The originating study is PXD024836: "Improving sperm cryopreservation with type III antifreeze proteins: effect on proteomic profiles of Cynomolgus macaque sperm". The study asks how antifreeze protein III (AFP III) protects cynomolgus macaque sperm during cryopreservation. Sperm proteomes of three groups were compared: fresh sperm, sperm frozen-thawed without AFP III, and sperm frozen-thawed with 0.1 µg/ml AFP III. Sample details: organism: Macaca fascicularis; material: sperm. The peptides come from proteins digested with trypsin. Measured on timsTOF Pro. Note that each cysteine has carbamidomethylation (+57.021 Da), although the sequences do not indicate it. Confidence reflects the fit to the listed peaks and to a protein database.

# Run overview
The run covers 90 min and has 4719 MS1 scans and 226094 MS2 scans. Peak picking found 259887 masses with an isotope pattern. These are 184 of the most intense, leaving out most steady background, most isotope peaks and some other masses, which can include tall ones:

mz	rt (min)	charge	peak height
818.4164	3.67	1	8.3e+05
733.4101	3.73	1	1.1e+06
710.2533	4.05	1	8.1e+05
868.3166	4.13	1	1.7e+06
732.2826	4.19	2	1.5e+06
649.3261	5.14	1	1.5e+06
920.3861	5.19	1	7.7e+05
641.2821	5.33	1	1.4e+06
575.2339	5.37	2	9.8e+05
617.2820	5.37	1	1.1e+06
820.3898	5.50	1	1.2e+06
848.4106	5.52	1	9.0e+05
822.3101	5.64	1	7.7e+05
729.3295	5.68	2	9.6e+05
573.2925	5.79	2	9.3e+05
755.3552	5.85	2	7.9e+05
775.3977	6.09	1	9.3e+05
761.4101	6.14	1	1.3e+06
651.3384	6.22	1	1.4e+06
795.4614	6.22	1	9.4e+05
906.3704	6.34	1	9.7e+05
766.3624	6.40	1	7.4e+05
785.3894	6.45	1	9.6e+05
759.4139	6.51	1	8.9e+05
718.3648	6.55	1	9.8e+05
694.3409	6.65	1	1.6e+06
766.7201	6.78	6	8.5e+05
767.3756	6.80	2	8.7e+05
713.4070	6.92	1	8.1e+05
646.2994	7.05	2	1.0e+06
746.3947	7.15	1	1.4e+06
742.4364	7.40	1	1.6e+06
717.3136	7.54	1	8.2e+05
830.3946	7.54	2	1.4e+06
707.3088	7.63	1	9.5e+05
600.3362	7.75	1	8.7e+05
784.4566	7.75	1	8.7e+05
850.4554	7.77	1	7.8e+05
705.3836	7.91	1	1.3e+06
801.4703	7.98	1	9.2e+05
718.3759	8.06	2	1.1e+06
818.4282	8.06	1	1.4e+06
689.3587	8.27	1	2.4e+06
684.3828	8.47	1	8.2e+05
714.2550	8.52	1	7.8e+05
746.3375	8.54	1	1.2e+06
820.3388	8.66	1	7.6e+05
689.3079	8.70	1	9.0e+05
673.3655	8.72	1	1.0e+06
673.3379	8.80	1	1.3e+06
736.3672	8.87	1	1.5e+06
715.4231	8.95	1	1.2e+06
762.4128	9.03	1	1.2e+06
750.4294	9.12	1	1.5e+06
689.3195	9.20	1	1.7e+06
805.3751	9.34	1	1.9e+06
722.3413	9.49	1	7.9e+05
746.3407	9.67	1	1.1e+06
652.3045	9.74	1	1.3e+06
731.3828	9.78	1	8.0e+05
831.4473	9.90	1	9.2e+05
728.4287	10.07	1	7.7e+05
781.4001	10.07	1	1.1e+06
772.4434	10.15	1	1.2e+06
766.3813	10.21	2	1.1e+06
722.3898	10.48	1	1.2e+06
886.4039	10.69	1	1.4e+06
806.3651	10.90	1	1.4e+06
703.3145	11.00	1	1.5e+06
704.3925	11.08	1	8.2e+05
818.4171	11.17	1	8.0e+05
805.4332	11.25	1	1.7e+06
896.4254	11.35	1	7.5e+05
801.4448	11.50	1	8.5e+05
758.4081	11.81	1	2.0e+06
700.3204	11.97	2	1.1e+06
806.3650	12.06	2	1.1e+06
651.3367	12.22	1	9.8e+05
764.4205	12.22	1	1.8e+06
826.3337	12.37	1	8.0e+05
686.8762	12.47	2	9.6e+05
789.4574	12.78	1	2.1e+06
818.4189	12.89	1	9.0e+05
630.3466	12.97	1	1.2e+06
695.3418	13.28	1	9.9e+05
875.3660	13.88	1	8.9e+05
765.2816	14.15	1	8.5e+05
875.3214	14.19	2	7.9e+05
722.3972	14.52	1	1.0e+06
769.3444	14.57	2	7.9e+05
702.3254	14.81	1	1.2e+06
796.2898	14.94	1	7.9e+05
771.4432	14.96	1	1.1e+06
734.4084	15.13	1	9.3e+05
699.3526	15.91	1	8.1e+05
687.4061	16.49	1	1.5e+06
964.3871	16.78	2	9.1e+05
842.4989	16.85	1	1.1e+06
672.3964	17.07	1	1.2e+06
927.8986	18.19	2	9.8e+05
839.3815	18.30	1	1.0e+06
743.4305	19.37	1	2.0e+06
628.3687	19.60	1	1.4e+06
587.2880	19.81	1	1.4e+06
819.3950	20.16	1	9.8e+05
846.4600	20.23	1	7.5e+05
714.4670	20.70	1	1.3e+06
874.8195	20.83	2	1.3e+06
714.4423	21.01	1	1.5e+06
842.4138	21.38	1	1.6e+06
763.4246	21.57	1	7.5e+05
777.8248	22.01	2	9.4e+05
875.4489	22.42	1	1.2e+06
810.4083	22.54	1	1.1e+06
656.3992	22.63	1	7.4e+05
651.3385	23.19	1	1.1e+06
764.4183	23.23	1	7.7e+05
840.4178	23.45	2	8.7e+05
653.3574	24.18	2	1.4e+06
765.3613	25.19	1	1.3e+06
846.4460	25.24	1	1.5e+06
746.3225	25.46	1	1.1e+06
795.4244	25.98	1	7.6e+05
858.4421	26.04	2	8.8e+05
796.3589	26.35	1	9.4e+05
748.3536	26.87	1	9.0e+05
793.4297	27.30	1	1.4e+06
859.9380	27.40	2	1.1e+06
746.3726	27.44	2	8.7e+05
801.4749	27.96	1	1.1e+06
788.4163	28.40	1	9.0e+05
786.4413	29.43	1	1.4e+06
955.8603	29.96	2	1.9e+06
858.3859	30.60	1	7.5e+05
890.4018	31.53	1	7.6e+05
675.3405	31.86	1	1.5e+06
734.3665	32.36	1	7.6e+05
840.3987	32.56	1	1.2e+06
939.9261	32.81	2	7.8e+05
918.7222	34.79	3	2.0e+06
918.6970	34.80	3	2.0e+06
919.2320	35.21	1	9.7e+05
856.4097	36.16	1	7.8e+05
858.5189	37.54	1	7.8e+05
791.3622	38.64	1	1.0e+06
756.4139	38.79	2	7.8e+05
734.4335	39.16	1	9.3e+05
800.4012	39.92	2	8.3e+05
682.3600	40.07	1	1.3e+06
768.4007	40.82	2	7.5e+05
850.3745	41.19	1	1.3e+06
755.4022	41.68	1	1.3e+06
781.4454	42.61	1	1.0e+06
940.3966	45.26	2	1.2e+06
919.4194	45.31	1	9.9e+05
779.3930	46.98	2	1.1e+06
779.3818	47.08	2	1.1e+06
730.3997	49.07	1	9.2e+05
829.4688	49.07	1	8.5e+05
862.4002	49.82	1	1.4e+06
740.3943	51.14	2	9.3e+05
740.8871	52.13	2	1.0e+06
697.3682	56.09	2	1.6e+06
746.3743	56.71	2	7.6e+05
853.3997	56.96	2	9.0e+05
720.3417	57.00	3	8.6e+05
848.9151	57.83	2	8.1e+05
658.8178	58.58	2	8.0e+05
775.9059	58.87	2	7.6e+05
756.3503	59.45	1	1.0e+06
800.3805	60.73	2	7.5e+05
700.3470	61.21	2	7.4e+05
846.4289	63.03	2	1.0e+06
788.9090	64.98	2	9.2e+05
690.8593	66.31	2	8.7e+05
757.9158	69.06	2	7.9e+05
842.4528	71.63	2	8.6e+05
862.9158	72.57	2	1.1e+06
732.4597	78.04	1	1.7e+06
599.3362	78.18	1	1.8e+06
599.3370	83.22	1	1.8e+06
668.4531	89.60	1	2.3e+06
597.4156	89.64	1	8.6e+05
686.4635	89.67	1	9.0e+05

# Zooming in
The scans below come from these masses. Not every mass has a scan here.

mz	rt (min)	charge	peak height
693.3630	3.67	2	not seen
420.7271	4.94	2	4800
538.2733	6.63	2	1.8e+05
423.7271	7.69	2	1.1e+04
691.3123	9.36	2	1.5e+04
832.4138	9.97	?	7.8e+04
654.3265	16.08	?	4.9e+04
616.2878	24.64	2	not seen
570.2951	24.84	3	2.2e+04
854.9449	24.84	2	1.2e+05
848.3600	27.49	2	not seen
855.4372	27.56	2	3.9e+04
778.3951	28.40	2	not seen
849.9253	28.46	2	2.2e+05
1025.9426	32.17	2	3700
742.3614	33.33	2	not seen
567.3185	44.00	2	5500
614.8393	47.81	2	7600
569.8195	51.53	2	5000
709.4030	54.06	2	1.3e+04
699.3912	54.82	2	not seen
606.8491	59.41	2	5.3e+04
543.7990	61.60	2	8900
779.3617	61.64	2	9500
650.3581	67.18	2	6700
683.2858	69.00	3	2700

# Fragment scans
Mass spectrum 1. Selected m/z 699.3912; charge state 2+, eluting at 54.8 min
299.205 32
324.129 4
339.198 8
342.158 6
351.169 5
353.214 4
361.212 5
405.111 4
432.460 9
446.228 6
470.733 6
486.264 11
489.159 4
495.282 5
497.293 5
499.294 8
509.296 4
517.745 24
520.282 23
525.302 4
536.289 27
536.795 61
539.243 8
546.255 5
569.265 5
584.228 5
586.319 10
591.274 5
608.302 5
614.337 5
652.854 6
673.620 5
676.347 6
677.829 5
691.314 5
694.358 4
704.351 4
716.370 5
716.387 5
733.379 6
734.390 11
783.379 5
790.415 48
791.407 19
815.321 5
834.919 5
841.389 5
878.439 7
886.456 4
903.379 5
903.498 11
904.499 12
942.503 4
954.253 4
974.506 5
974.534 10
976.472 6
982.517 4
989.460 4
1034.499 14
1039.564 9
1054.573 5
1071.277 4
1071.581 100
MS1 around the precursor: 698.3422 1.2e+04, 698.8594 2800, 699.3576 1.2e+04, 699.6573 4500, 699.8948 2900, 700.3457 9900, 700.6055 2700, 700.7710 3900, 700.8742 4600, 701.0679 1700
Peaks accounted for: 499.294 y4 | 586.319 y5 | 790.415 y7 | 903.498 y8 | 974.534 y9 | 1071.581 y10 | 614.337 y12++ | 716.370 y6-NH3 | 339.198 internal PALG | 353.214 internal VGVP | 486.264 internal PALGF | 904.499 y8 13C
ID: AVGVPALGFSPLNR, probability 99%

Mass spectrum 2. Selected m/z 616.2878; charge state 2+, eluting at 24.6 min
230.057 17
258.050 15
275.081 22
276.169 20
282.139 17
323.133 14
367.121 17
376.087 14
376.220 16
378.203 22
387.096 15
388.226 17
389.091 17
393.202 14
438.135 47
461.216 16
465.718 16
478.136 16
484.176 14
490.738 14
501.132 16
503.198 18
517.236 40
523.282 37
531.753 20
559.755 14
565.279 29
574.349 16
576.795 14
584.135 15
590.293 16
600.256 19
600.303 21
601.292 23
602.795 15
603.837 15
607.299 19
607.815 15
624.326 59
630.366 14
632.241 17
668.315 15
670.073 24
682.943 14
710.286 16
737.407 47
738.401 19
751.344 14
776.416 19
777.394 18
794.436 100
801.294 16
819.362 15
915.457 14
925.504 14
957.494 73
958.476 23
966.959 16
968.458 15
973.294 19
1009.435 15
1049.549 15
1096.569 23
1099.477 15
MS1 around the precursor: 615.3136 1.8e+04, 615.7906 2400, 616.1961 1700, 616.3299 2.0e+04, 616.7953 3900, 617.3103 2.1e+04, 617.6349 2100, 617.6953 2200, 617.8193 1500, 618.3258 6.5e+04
Peaks accounted for: 376.220 y3 | 523.282 y4 | 624.326 y5 | 737.407 y6 | 794.436 y7 | 957.494 y8 | 275.081 b2 | 438.135 b3 | 607.299 y5-NH3 | 776.416 y7-H2O | 777.394 y7-NH3 | 258.050 b2-NH3 | 478.136 b4-NH3
ID: CNYGLTFTQK, probability 99%

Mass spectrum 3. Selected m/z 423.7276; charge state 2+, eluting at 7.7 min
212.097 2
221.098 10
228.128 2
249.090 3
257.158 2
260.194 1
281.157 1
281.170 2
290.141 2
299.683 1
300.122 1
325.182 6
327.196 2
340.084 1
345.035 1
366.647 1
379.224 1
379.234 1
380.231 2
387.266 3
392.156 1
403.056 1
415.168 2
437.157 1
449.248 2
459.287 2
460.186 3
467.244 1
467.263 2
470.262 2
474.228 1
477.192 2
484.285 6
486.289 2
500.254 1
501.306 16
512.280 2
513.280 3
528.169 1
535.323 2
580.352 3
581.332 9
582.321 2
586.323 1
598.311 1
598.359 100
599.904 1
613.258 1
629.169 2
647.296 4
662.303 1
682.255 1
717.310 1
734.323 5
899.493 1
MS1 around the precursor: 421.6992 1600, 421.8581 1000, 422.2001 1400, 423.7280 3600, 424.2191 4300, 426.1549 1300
Peaks accounted for: 387.266 y3 | 501.306 y4 | 598.359 y5 | 299.683 y5++ | 460.186 b4 | 257.158 y2-NH3 | 484.285 y4-NH3 | 581.332 y5-NH3 | 221.098 a2 | 325.182 internal PNL | 327.196 internal NLV
ID: [-17.0265]-QHPNLVR, probability 85%

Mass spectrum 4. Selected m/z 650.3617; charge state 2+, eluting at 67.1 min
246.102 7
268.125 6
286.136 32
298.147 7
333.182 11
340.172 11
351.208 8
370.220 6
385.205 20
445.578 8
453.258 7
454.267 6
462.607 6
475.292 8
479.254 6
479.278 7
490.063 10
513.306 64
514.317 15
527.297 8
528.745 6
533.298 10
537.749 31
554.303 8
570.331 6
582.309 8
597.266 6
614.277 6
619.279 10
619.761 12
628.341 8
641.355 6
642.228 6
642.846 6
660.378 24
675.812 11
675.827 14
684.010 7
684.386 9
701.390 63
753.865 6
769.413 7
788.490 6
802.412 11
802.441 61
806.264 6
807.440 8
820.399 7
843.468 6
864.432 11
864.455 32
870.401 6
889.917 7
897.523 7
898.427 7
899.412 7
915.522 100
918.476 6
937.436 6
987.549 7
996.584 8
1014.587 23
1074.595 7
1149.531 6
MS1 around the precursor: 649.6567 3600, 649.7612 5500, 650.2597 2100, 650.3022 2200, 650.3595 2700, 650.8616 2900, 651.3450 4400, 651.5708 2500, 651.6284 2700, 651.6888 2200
Peaks accounted for: 333.182 y2 | 533.298 y4 | 701.390 y6 | 802.441 y7 | 915.522 y8 | 1014.587 y9 | 286.136 b3 | 385.205 b4 | 897.523 y8-H2O | 996.584 y9-H2O | 268.125 b3-H2O | 641.355 parent-H2O++
ID: DGLVLTPASLWK, probability 90%
Apparently also in the isolation window: HDLFTPEPHYIPGYAGFFPQLR, charge 4, m/z 651.32; its peaks: 513.306 y4 | 660.378 y5 | 807.440 y6 | 937.436 b8

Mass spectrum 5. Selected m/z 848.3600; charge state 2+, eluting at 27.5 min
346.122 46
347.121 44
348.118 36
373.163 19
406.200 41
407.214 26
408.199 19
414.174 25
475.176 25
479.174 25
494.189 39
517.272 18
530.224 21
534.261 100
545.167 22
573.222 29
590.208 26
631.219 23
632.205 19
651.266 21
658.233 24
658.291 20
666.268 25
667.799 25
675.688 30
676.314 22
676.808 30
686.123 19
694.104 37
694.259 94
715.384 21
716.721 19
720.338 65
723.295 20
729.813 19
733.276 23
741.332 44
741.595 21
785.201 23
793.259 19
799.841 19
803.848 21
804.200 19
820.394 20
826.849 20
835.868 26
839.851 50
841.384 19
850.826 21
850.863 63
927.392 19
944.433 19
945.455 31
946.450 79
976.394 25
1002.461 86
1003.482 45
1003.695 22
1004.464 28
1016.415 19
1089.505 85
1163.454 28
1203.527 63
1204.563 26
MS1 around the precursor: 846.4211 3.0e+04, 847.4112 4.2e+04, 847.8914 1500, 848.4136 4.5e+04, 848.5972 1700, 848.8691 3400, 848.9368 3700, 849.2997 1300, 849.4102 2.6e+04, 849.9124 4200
Peaks accounted for: 406.200 y3 | 534.261 y4 | 720.338 y5 | 945.455 y7 | 1002.461 y8 | 1089.505 y9 | 1203.527 y10 | 346.122 b3 | 694.259 b6 | 976.394 b9 | 475.176 b4-H2O | 590.208 b5-NH3 | 733.276 b7-H2O | 666.268 a6 | 839.851 parent-NH3++
ID: SEEFNSGPQWQCVK, probability 90%

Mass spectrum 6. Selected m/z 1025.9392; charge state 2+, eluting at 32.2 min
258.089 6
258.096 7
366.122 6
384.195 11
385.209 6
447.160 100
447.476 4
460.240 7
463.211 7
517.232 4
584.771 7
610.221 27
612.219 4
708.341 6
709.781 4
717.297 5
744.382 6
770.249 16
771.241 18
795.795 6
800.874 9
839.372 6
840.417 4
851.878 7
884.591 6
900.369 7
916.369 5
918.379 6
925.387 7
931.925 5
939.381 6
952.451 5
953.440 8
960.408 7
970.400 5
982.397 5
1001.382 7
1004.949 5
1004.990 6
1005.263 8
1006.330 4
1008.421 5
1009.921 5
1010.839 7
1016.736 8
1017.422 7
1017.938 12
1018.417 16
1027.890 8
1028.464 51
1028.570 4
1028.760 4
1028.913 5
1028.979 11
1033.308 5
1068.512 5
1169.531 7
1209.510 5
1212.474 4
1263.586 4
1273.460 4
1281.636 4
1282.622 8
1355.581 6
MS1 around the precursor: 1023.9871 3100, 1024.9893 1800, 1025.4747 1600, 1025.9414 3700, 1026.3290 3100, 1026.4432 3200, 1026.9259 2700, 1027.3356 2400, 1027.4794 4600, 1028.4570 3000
Peaks accounted for: 447.160 y4 | 610.221 y5 | 770.249 y6 | 1212.474 y10 | 953.440 b8 | 584.771 b10++ | 1281.636 b11 | 708.341 b6-NH3 | 1017.422 parent-NH3++
ID: QNVHFVNNNTICYPCGN, probability 70%

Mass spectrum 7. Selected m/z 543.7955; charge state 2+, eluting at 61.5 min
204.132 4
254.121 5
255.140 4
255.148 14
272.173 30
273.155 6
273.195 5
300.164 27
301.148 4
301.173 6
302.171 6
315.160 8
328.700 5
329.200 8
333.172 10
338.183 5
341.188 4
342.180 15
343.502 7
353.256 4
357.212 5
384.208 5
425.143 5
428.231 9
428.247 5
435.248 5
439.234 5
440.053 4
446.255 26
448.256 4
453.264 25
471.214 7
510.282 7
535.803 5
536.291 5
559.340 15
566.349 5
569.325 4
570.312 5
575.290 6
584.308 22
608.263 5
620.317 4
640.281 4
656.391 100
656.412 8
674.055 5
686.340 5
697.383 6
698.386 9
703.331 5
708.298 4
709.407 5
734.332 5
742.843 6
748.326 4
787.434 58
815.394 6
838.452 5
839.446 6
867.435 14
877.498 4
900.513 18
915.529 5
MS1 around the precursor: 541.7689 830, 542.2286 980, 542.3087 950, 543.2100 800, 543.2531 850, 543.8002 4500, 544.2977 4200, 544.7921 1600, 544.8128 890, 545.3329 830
Peaks accounted for: 204.132 y2 | 333.172 y3 | 446.255 y4 | 559.340 y5 | 656.391 y6 | 328.700 y6++ | 787.434 y7 | 900.513 y8 | 315.160 y3-H2O | 428.247 y4-H2O | 272.173 a2 | 342.180 internal LMP | 453.264 internal PLLE
ID: WLMPLLEGK, probability 99%

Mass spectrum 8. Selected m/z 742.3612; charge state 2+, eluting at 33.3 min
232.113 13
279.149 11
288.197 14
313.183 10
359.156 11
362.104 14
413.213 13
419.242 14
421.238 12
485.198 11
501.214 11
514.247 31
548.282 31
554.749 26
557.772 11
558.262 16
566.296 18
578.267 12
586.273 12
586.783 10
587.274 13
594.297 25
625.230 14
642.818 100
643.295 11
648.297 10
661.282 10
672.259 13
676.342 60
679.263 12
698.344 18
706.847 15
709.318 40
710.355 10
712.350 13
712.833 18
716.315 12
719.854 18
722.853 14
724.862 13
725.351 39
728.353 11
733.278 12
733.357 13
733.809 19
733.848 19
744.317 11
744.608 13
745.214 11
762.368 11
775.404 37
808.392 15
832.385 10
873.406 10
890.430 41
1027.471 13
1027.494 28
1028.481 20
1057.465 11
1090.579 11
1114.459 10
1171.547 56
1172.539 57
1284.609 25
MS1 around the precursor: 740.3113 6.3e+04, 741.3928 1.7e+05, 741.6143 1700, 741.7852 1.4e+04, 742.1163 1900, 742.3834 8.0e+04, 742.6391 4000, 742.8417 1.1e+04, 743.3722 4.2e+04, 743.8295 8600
Peaks accounted for: 288.197 y2 | 419.242 y3 | 548.282 y4 | 676.342 y5 | 775.404 y6 | 890.430 y7 | 1027.494 y8 | 514.247 y8++ | 557.772 y9++ | 1171.547 y10 | 586.273 y10++ | 642.818 y11++ | 706.847 y12++ | 313.183 b3 | 594.297 b6 | 709.318 b7 | 808.392 b8 | 873.406 y7-NH3 | 698.344 y12-NH3++ | 733.357 parent-H2O++ | 733.848 parent-NH3++
ID: AQLGSHDVQEMLR, probability 99%

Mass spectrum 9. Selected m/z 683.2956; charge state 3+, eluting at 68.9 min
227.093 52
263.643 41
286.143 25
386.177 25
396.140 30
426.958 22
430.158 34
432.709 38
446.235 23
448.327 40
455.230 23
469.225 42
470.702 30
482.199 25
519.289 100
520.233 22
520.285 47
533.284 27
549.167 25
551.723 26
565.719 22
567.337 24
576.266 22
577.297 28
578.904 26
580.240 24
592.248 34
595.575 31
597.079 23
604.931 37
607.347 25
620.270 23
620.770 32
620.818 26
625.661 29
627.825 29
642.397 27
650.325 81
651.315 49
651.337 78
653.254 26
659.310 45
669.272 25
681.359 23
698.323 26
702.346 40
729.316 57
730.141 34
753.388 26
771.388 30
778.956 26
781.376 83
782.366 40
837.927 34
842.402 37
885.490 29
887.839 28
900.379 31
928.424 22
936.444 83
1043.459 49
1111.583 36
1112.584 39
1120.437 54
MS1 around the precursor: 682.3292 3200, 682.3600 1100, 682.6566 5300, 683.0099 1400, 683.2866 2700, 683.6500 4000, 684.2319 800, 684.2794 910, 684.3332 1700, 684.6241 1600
Peaks accounted for: 519.289 y4 | 650.325 y5 | 781.376 y6 | 928.424 y7 | 1043.459 y8 | 900.379 y14++ | 386.177 b3 | 729.316 b6 | 1120.437 b9 | 551.723 b9-H2O++
ID: FTHEVDFEDFMMPFQK, probability 99%

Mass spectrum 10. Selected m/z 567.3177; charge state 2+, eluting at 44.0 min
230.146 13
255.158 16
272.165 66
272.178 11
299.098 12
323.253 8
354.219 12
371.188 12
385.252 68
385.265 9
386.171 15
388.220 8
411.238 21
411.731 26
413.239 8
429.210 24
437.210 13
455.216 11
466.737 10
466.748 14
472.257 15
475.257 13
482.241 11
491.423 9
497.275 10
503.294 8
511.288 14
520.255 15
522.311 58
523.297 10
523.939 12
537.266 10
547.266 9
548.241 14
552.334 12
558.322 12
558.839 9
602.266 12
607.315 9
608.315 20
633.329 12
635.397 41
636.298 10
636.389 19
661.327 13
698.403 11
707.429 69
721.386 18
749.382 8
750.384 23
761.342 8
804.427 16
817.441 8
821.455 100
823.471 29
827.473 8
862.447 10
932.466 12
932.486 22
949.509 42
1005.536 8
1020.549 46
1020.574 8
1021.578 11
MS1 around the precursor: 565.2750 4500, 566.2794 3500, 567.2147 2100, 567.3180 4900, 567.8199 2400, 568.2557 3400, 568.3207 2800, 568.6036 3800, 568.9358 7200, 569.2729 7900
Peaks accounted for: 272.165 y2 | 385.252 y3 | 522.311 y4 | 635.397 y5 | 821.455 y7 | 411.238 y7++ | 949.509 y8 | 475.257 y8++ | 1020.549 y9 | 749.382 b7 | 804.427 y7-NH3 | 932.486 y8-NH3 | 466.748 y8-NH3++ | 558.322 parent-H2O++ | 437.210 internal DALH
ID: IAQDALHIPR, probability 99%

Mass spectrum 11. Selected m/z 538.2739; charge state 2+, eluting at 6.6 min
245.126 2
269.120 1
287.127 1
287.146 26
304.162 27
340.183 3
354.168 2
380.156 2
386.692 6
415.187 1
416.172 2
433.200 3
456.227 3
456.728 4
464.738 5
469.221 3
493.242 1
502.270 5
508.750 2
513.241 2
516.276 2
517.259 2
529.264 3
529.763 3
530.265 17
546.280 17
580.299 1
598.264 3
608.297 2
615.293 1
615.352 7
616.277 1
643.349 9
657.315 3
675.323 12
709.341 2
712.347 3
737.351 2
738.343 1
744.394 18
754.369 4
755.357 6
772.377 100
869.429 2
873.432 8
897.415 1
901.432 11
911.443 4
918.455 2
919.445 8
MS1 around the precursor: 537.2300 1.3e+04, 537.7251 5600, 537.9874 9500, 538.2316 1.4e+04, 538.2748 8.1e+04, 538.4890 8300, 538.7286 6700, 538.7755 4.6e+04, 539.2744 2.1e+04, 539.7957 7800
Peaks accounted for: 304.162 y2 | 433.200 y3 | 546.280 y4 | 675.323 y5 | 772.377 y6 | 386.692 y6++ | 464.738 y7++ | 530.265 b4 | 643.349 b5 | 901.432 b7 | 415.187 y3-H2O | 416.172 y3-NH3 | 657.315 y5-H2O | 754.369 y6-H2O | 911.443 y7-NH3 | 456.227 y7-NH3++ | 287.146 b2-NH3 | 513.241 b4-NH3 | 755.357 b6-NH3 | 502.270 a4 | 615.352 a5 | 873.432 a7 | 529.264 parent-H2O++ | 529.763 parent-NH3++ | 340.183 internal PEL | 469.221 internal PELE | 598.264 internal PELEE
ID: FRPELEER, probability 99%

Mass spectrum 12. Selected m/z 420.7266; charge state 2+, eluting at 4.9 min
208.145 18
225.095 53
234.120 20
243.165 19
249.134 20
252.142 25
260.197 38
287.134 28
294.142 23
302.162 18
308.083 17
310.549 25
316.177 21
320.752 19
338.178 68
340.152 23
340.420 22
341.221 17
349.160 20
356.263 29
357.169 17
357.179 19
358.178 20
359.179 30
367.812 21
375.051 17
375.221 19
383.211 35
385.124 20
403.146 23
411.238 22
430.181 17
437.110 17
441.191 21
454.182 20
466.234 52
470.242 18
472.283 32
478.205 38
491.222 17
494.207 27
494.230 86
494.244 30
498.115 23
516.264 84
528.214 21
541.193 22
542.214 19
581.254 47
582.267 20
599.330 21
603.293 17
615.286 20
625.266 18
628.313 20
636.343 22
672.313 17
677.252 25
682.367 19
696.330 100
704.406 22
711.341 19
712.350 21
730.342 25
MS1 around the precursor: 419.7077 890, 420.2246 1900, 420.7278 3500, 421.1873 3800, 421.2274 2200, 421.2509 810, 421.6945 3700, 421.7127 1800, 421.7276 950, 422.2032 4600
Peaks accounted for: 260.197 y2 | 375.221 y3 | 252.142 y4++ | 225.095 b2 | 338.178 b3 | 466.234 b4 | 581.254 b5 | 243.165 y2-NH3 | 599.330 y5-NH3
ID: SHLQDLK, probability 85%

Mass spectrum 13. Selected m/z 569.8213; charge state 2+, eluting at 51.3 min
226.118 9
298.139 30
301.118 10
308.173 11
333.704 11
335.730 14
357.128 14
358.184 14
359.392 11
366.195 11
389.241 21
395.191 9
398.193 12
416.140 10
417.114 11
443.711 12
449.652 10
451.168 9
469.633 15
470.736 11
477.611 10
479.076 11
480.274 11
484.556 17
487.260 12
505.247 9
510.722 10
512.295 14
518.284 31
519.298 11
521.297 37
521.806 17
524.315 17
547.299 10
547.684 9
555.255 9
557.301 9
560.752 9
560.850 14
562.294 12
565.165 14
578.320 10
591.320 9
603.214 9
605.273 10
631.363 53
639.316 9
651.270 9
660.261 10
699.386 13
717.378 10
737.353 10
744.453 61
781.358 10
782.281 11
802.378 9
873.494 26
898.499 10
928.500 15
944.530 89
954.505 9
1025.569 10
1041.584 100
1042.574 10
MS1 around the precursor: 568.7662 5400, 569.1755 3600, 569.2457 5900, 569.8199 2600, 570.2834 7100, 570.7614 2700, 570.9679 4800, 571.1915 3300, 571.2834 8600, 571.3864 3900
Peaks accounted for: 518.284 y4 | 744.453 y6 | 873.494 y7 | 944.530 y8 | 1041.584 y9 | 521.297 y9++ | 395.191 b4 | 512.295 y9-H2O++ | 298.139 internal PAE
ID: PPAEILELTR, probability 99%

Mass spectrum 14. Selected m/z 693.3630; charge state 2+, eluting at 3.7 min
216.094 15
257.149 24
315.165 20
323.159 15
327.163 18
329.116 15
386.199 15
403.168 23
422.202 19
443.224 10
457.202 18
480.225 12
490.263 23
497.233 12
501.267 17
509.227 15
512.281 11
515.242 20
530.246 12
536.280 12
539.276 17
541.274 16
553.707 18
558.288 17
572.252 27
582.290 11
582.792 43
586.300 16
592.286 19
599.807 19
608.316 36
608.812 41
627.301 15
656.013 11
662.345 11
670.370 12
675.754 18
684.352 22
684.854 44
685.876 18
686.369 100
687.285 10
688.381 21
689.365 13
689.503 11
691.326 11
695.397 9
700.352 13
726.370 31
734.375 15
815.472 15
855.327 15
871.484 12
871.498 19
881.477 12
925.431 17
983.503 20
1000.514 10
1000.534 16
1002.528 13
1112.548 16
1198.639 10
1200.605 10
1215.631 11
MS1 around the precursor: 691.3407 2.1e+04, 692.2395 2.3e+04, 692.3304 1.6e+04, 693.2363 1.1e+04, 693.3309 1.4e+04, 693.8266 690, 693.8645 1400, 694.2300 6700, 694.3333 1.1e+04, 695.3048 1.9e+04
Peaks accounted for: 490.263 y4 | 686.369 y6 | 871.498 y8 | 1000.534 y9 | 1215.631 y11 | 608.316 y11++ | 386.199 b4 | 515.242 b5 | 572.252 b6 | 700.352 b7 | 983.503 y9-NH3 | 599.807 y11-NH3++ | 497.233 b5-H2O | 684.352 parent-H2O++ | 684.854 parent-NH3++ | 315.165 internal VSQ | 443.224 internal QEGK | 608.812 y11++ 13C
ID: AVSQEGKPVTNQK, probability 60%

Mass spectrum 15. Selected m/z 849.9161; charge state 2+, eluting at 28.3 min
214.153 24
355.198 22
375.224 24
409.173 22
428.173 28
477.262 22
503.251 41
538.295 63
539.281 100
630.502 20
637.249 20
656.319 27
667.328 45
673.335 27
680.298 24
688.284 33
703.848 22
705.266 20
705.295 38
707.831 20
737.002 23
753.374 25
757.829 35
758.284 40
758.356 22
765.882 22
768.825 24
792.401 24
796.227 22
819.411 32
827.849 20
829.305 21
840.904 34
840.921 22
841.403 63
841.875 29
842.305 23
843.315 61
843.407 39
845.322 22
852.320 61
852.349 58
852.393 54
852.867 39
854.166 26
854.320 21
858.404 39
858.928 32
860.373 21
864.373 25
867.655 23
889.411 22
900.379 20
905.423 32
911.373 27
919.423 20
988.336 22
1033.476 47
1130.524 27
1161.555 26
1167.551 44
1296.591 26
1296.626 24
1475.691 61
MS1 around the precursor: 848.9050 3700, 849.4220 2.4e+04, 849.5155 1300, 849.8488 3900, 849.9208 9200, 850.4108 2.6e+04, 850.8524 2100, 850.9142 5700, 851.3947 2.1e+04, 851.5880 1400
Peaks accounted for: nothing assigned
ID: no peptide assigned

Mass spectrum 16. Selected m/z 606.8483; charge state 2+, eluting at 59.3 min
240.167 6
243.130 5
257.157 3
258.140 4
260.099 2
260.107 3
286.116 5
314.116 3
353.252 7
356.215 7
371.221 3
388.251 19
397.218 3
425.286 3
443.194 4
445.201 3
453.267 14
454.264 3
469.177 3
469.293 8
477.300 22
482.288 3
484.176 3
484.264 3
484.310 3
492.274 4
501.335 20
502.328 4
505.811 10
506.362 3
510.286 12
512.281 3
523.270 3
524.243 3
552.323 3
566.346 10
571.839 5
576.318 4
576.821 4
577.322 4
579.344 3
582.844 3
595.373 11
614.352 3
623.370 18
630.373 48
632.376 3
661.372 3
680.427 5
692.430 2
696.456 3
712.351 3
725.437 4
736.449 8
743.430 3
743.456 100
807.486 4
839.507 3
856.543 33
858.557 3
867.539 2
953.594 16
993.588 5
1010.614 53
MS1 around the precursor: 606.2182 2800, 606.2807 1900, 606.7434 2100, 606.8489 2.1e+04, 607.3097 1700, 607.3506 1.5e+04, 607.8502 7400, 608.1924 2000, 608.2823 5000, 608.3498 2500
Peaks accounted for: 388.251 y3 | 501.335 y4 | 630.373 y5 | 743.456 y6 | 856.543 y7 | 953.594 y8 | 477.300 y8++ | 1010.614 y9 | 505.811 y9++ | 260.107 b3 | 257.157 y2-H2O | 258.140 y2-NH3 | 371.221 y3-NH3 | 484.310 y4-NH3 | 839.507 y7-NH3 | 993.588 y9-NH3 | 243.130 internal LE | 356.215 internal ILE | 453.267 internal PILE | 469.293 internal ILEI | 566.346 internal PILEI
ID: AMGPILEILQK, probability 99%

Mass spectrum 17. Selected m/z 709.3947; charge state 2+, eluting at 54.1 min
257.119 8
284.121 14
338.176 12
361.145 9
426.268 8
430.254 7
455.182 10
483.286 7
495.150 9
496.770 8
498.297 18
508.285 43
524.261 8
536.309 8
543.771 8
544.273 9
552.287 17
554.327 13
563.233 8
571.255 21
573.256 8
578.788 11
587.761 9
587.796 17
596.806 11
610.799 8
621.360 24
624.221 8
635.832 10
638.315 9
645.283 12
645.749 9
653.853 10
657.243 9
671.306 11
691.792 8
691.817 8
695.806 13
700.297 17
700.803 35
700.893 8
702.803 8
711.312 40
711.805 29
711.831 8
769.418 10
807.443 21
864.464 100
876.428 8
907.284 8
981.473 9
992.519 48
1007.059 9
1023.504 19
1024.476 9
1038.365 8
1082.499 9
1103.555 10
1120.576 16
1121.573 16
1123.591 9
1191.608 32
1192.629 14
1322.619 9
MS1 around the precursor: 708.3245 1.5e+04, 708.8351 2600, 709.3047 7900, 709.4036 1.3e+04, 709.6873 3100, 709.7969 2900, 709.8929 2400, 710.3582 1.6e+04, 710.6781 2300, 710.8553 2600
Peaks accounted for: 338.176 y2 | 508.285 y4 | 621.360 y5 | 807.443 y6 | 864.464 y7 | 992.519 y8 | 496.770 y8++ | 1120.576 y9 | 1191.608 y10 | 426.268 b4 | 554.327 b5 | 1103.555 y9-NH3 | 552.287 y9-NH3++ | 587.796 y10-NH3++ | 536.309 b5-H2O | 700.893 parent-NH3++ | 257.119 internal QQ | 1121.573 y9 13C
ID: ILAQQGWLGLYR, probability 99%

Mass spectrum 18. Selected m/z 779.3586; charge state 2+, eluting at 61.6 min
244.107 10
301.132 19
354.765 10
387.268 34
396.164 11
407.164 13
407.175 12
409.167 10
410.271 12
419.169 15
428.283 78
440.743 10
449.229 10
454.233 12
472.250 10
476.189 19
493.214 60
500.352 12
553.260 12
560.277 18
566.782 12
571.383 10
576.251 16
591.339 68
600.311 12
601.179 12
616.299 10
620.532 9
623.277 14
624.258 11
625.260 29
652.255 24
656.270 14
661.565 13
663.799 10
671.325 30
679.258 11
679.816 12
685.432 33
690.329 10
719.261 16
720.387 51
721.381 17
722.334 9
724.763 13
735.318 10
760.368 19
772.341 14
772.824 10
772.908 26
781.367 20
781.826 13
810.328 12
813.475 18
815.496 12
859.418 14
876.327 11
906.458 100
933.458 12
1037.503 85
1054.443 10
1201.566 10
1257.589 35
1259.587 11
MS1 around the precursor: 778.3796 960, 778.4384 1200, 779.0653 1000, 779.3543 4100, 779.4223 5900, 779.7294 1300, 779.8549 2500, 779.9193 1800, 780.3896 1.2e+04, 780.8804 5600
Peaks accounted for: 428.283 y4 | 591.339 y5 | 720.387 y6 | 906.458 y7 | 1037.503 y8 | 1257.589 y10 | 722.334 y11++ | 301.132 b3 | 652.255 b6 | 410.271 y4-H2O | 624.258 a6
ID: GGWGYMWEYPIAK, probability 99%

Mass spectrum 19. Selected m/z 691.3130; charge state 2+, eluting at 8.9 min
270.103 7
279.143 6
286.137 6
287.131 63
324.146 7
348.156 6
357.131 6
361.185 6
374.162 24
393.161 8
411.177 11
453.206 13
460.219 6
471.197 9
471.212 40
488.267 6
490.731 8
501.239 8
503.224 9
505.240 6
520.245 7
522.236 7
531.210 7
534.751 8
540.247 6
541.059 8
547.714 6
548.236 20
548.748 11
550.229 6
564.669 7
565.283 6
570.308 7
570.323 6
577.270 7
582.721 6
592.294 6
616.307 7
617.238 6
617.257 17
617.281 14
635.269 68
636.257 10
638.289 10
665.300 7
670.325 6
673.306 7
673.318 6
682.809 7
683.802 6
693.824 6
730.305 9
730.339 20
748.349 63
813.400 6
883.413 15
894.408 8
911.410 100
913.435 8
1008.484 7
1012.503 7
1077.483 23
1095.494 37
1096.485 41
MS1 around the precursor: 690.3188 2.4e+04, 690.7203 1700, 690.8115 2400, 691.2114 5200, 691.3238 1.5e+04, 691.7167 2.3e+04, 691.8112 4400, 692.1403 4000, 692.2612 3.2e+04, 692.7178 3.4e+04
Peaks accounted for: 287.131 y3 | 374.162 y4 | 471.212 y5 | 411.177 b3 | 548.236 b4 | 635.269 b5 | 748.349 b6 | 911.410 b7 | 1095.494 b9 | 270.103 y3-NH3 | 357.131 y4-NH3 | 453.206 y5-H2O | 393.161 b3-H2O | 617.257 b5-H2O | 730.339 b6-H2O | 1077.483 b9-H2O | 883.413 a7 | 682.809 parent-NH3++ | 501.239 internal HSIY
ID: CLHHSIYPSPGN, probability 99%

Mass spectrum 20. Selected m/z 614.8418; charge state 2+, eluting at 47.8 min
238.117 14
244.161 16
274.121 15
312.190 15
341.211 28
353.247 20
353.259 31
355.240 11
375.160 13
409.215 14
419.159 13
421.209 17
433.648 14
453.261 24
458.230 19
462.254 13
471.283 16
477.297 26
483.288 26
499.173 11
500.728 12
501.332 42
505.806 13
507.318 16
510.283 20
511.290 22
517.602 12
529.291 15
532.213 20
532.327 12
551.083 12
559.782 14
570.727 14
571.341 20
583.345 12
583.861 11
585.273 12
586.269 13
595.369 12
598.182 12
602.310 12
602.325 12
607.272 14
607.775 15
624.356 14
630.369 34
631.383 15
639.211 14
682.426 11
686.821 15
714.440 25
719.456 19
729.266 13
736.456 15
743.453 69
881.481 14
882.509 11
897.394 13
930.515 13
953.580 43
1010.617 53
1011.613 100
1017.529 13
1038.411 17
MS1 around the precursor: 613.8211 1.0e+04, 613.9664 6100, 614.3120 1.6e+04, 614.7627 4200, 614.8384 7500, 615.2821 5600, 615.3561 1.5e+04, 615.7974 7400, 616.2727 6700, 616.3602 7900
Against scan 16, the neutral mass is about 15.99 Da heavier. The peaks in common include scan 16's y4, y5, y6, y8, y8++, y9 and y9++.
Peaks accounted for: 501.332 y4 | 630.369 y5 | 743.453 y6 | 953.580 y8 | 477.297 y8++ | 1010.617 y9 | 505.806 y9++
ID: AM[+15.9949]GPILEILQK, probability 90%

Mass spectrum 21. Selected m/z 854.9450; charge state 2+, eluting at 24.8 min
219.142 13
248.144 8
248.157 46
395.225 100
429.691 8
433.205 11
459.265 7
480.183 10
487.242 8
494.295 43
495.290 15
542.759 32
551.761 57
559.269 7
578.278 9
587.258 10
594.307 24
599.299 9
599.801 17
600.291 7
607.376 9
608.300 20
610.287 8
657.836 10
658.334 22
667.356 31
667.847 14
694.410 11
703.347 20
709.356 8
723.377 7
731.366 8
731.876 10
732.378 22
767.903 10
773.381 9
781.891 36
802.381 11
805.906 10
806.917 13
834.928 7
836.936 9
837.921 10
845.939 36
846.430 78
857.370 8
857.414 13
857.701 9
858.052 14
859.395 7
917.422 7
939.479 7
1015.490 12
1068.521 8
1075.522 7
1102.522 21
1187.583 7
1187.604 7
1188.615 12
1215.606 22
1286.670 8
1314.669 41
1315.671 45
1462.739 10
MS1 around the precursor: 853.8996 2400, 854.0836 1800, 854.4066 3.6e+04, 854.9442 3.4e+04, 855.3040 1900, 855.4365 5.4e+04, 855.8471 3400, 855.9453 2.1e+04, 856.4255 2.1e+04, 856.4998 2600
Peaks accounted for: 248.157 y2 | 395.225 y3 | 494.295 y4 | 607.376 y5 | 694.410 y6 | 667.356 y12++ | 1462.739 y13 | 731.876 y13++ | 433.205 b4 | 703.347 b6 | 1015.490 b9 | 1102.522 b10 | 551.761 b10++ | 1215.606 b11 | 608.300 b11++ | 1314.669 b12 | 657.836 b12++ | 731.366 b13++ | 781.891 b14++ | 723.377 y13-NH3++ | 542.759 b10-H2O++ | 599.299 b11-H2O++ | 599.801 b11-NH3++ | 773.381 b14-NH3++ | 1187.604 a11 | 1286.670 a12 | 845.939 parent-H2O++ | 846.430 parent-NH3++ | 1315.671 b12 13C
ID: VFEGNRPTNSIVFTK, probability 99%

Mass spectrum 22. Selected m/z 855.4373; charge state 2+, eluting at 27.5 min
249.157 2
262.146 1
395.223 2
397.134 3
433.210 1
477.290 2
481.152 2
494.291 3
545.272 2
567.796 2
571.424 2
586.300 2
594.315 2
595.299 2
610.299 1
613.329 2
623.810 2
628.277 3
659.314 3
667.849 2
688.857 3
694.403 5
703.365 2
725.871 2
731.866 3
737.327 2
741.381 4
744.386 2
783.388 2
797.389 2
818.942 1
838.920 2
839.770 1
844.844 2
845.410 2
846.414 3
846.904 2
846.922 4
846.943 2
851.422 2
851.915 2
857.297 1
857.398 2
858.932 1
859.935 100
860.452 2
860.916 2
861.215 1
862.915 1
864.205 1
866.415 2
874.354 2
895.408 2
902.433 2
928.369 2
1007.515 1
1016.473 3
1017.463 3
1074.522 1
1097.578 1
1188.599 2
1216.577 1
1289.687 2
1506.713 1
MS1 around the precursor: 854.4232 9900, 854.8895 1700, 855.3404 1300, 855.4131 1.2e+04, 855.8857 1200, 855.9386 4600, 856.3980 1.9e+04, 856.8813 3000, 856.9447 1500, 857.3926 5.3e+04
Peaks accounted for: 395.223 y3 | 494.291 y4 | 694.403 y6 | 1007.515 y9 | 667.849 y12++ | 433.210 b4 | 1016.473 b9 | 1216.577 b11 | 731.866 b13++ | 797.389 y14-NH3++ | 783.388 b7-NH3 | 846.414 parent-H2O++ | 846.943 parent-NH3++ | 846.922 parent-H2O++ 13C
ID: VFEGNRPTN[+0.9840]SIVFTK, probability 35%; or VFEGN[+0.9840]RPTNSIVFTK, probability 25%
Positional isomers that this scan does not fully resolve.

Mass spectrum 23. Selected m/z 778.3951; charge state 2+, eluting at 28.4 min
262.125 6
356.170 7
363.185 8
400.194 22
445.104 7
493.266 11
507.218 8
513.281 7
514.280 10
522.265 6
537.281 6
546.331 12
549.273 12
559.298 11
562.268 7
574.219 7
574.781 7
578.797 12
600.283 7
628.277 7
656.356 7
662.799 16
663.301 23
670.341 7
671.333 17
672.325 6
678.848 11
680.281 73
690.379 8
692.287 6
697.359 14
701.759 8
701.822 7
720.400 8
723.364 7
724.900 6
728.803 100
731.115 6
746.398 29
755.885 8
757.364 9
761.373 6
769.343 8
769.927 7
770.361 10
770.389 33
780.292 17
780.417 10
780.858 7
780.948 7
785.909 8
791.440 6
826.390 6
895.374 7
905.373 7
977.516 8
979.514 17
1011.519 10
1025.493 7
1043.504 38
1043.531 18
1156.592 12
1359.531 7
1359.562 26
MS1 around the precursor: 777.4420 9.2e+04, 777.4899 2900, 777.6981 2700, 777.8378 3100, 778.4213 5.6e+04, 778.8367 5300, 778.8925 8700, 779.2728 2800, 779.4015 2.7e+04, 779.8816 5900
Peaks accounted for: 671.333 y5 | 1043.531 y8 | 522.265 y8++ | 1156.592 y9 | 578.797 y9++ | 400.194 b3 | 513.281 b4 | 757.364 b6 | 979.514 y8-CH4SO | 1025.493 y8-H2O | 746.398 parent-CH4SO++
ID: NVWIPM[+15.9949]KPYYTK, probability 90%

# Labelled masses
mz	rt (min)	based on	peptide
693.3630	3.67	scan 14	AVSQEGKPVTNQK (uncertain)
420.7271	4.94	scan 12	SHLQDLK
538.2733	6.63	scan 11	FRPELEER
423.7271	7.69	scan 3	[-17.0265]-QHPNLVR
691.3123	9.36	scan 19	CLHHSIYPSPGN
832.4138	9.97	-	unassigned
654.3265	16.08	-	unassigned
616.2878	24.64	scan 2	CNYGLTFTQK
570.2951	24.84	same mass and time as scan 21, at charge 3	VFEGNRPTNSIVFTK
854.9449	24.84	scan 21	VFEGNRPTNSIVFTK
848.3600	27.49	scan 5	SEEFNSGPQWQCVK
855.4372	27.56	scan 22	VFEGNRPTN[+0.9840]SIVFTK (only a guess)
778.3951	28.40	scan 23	NVWIPM[+15.9949]KPYYTK
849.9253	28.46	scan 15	unassigned
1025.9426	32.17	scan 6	QNVHFVNNNTICYPCGN (uncertain)
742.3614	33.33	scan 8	AQLGSHDVQEMLR
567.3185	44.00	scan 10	IAQDALHIPR
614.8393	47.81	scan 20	AM[+15.9949]GPILEILQK
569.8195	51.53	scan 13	PPAEILELTR
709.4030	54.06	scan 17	ILAQQGWLGLYR
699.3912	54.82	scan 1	AVGVPALGFSPLNR
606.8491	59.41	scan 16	AMGPILEILQK
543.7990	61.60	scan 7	WLMPLLEGK
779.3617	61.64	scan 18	GGWGYMWEYPIAK
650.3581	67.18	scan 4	DGLVLTPASLWK
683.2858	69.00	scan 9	FTHEVDFEDFMMPFQK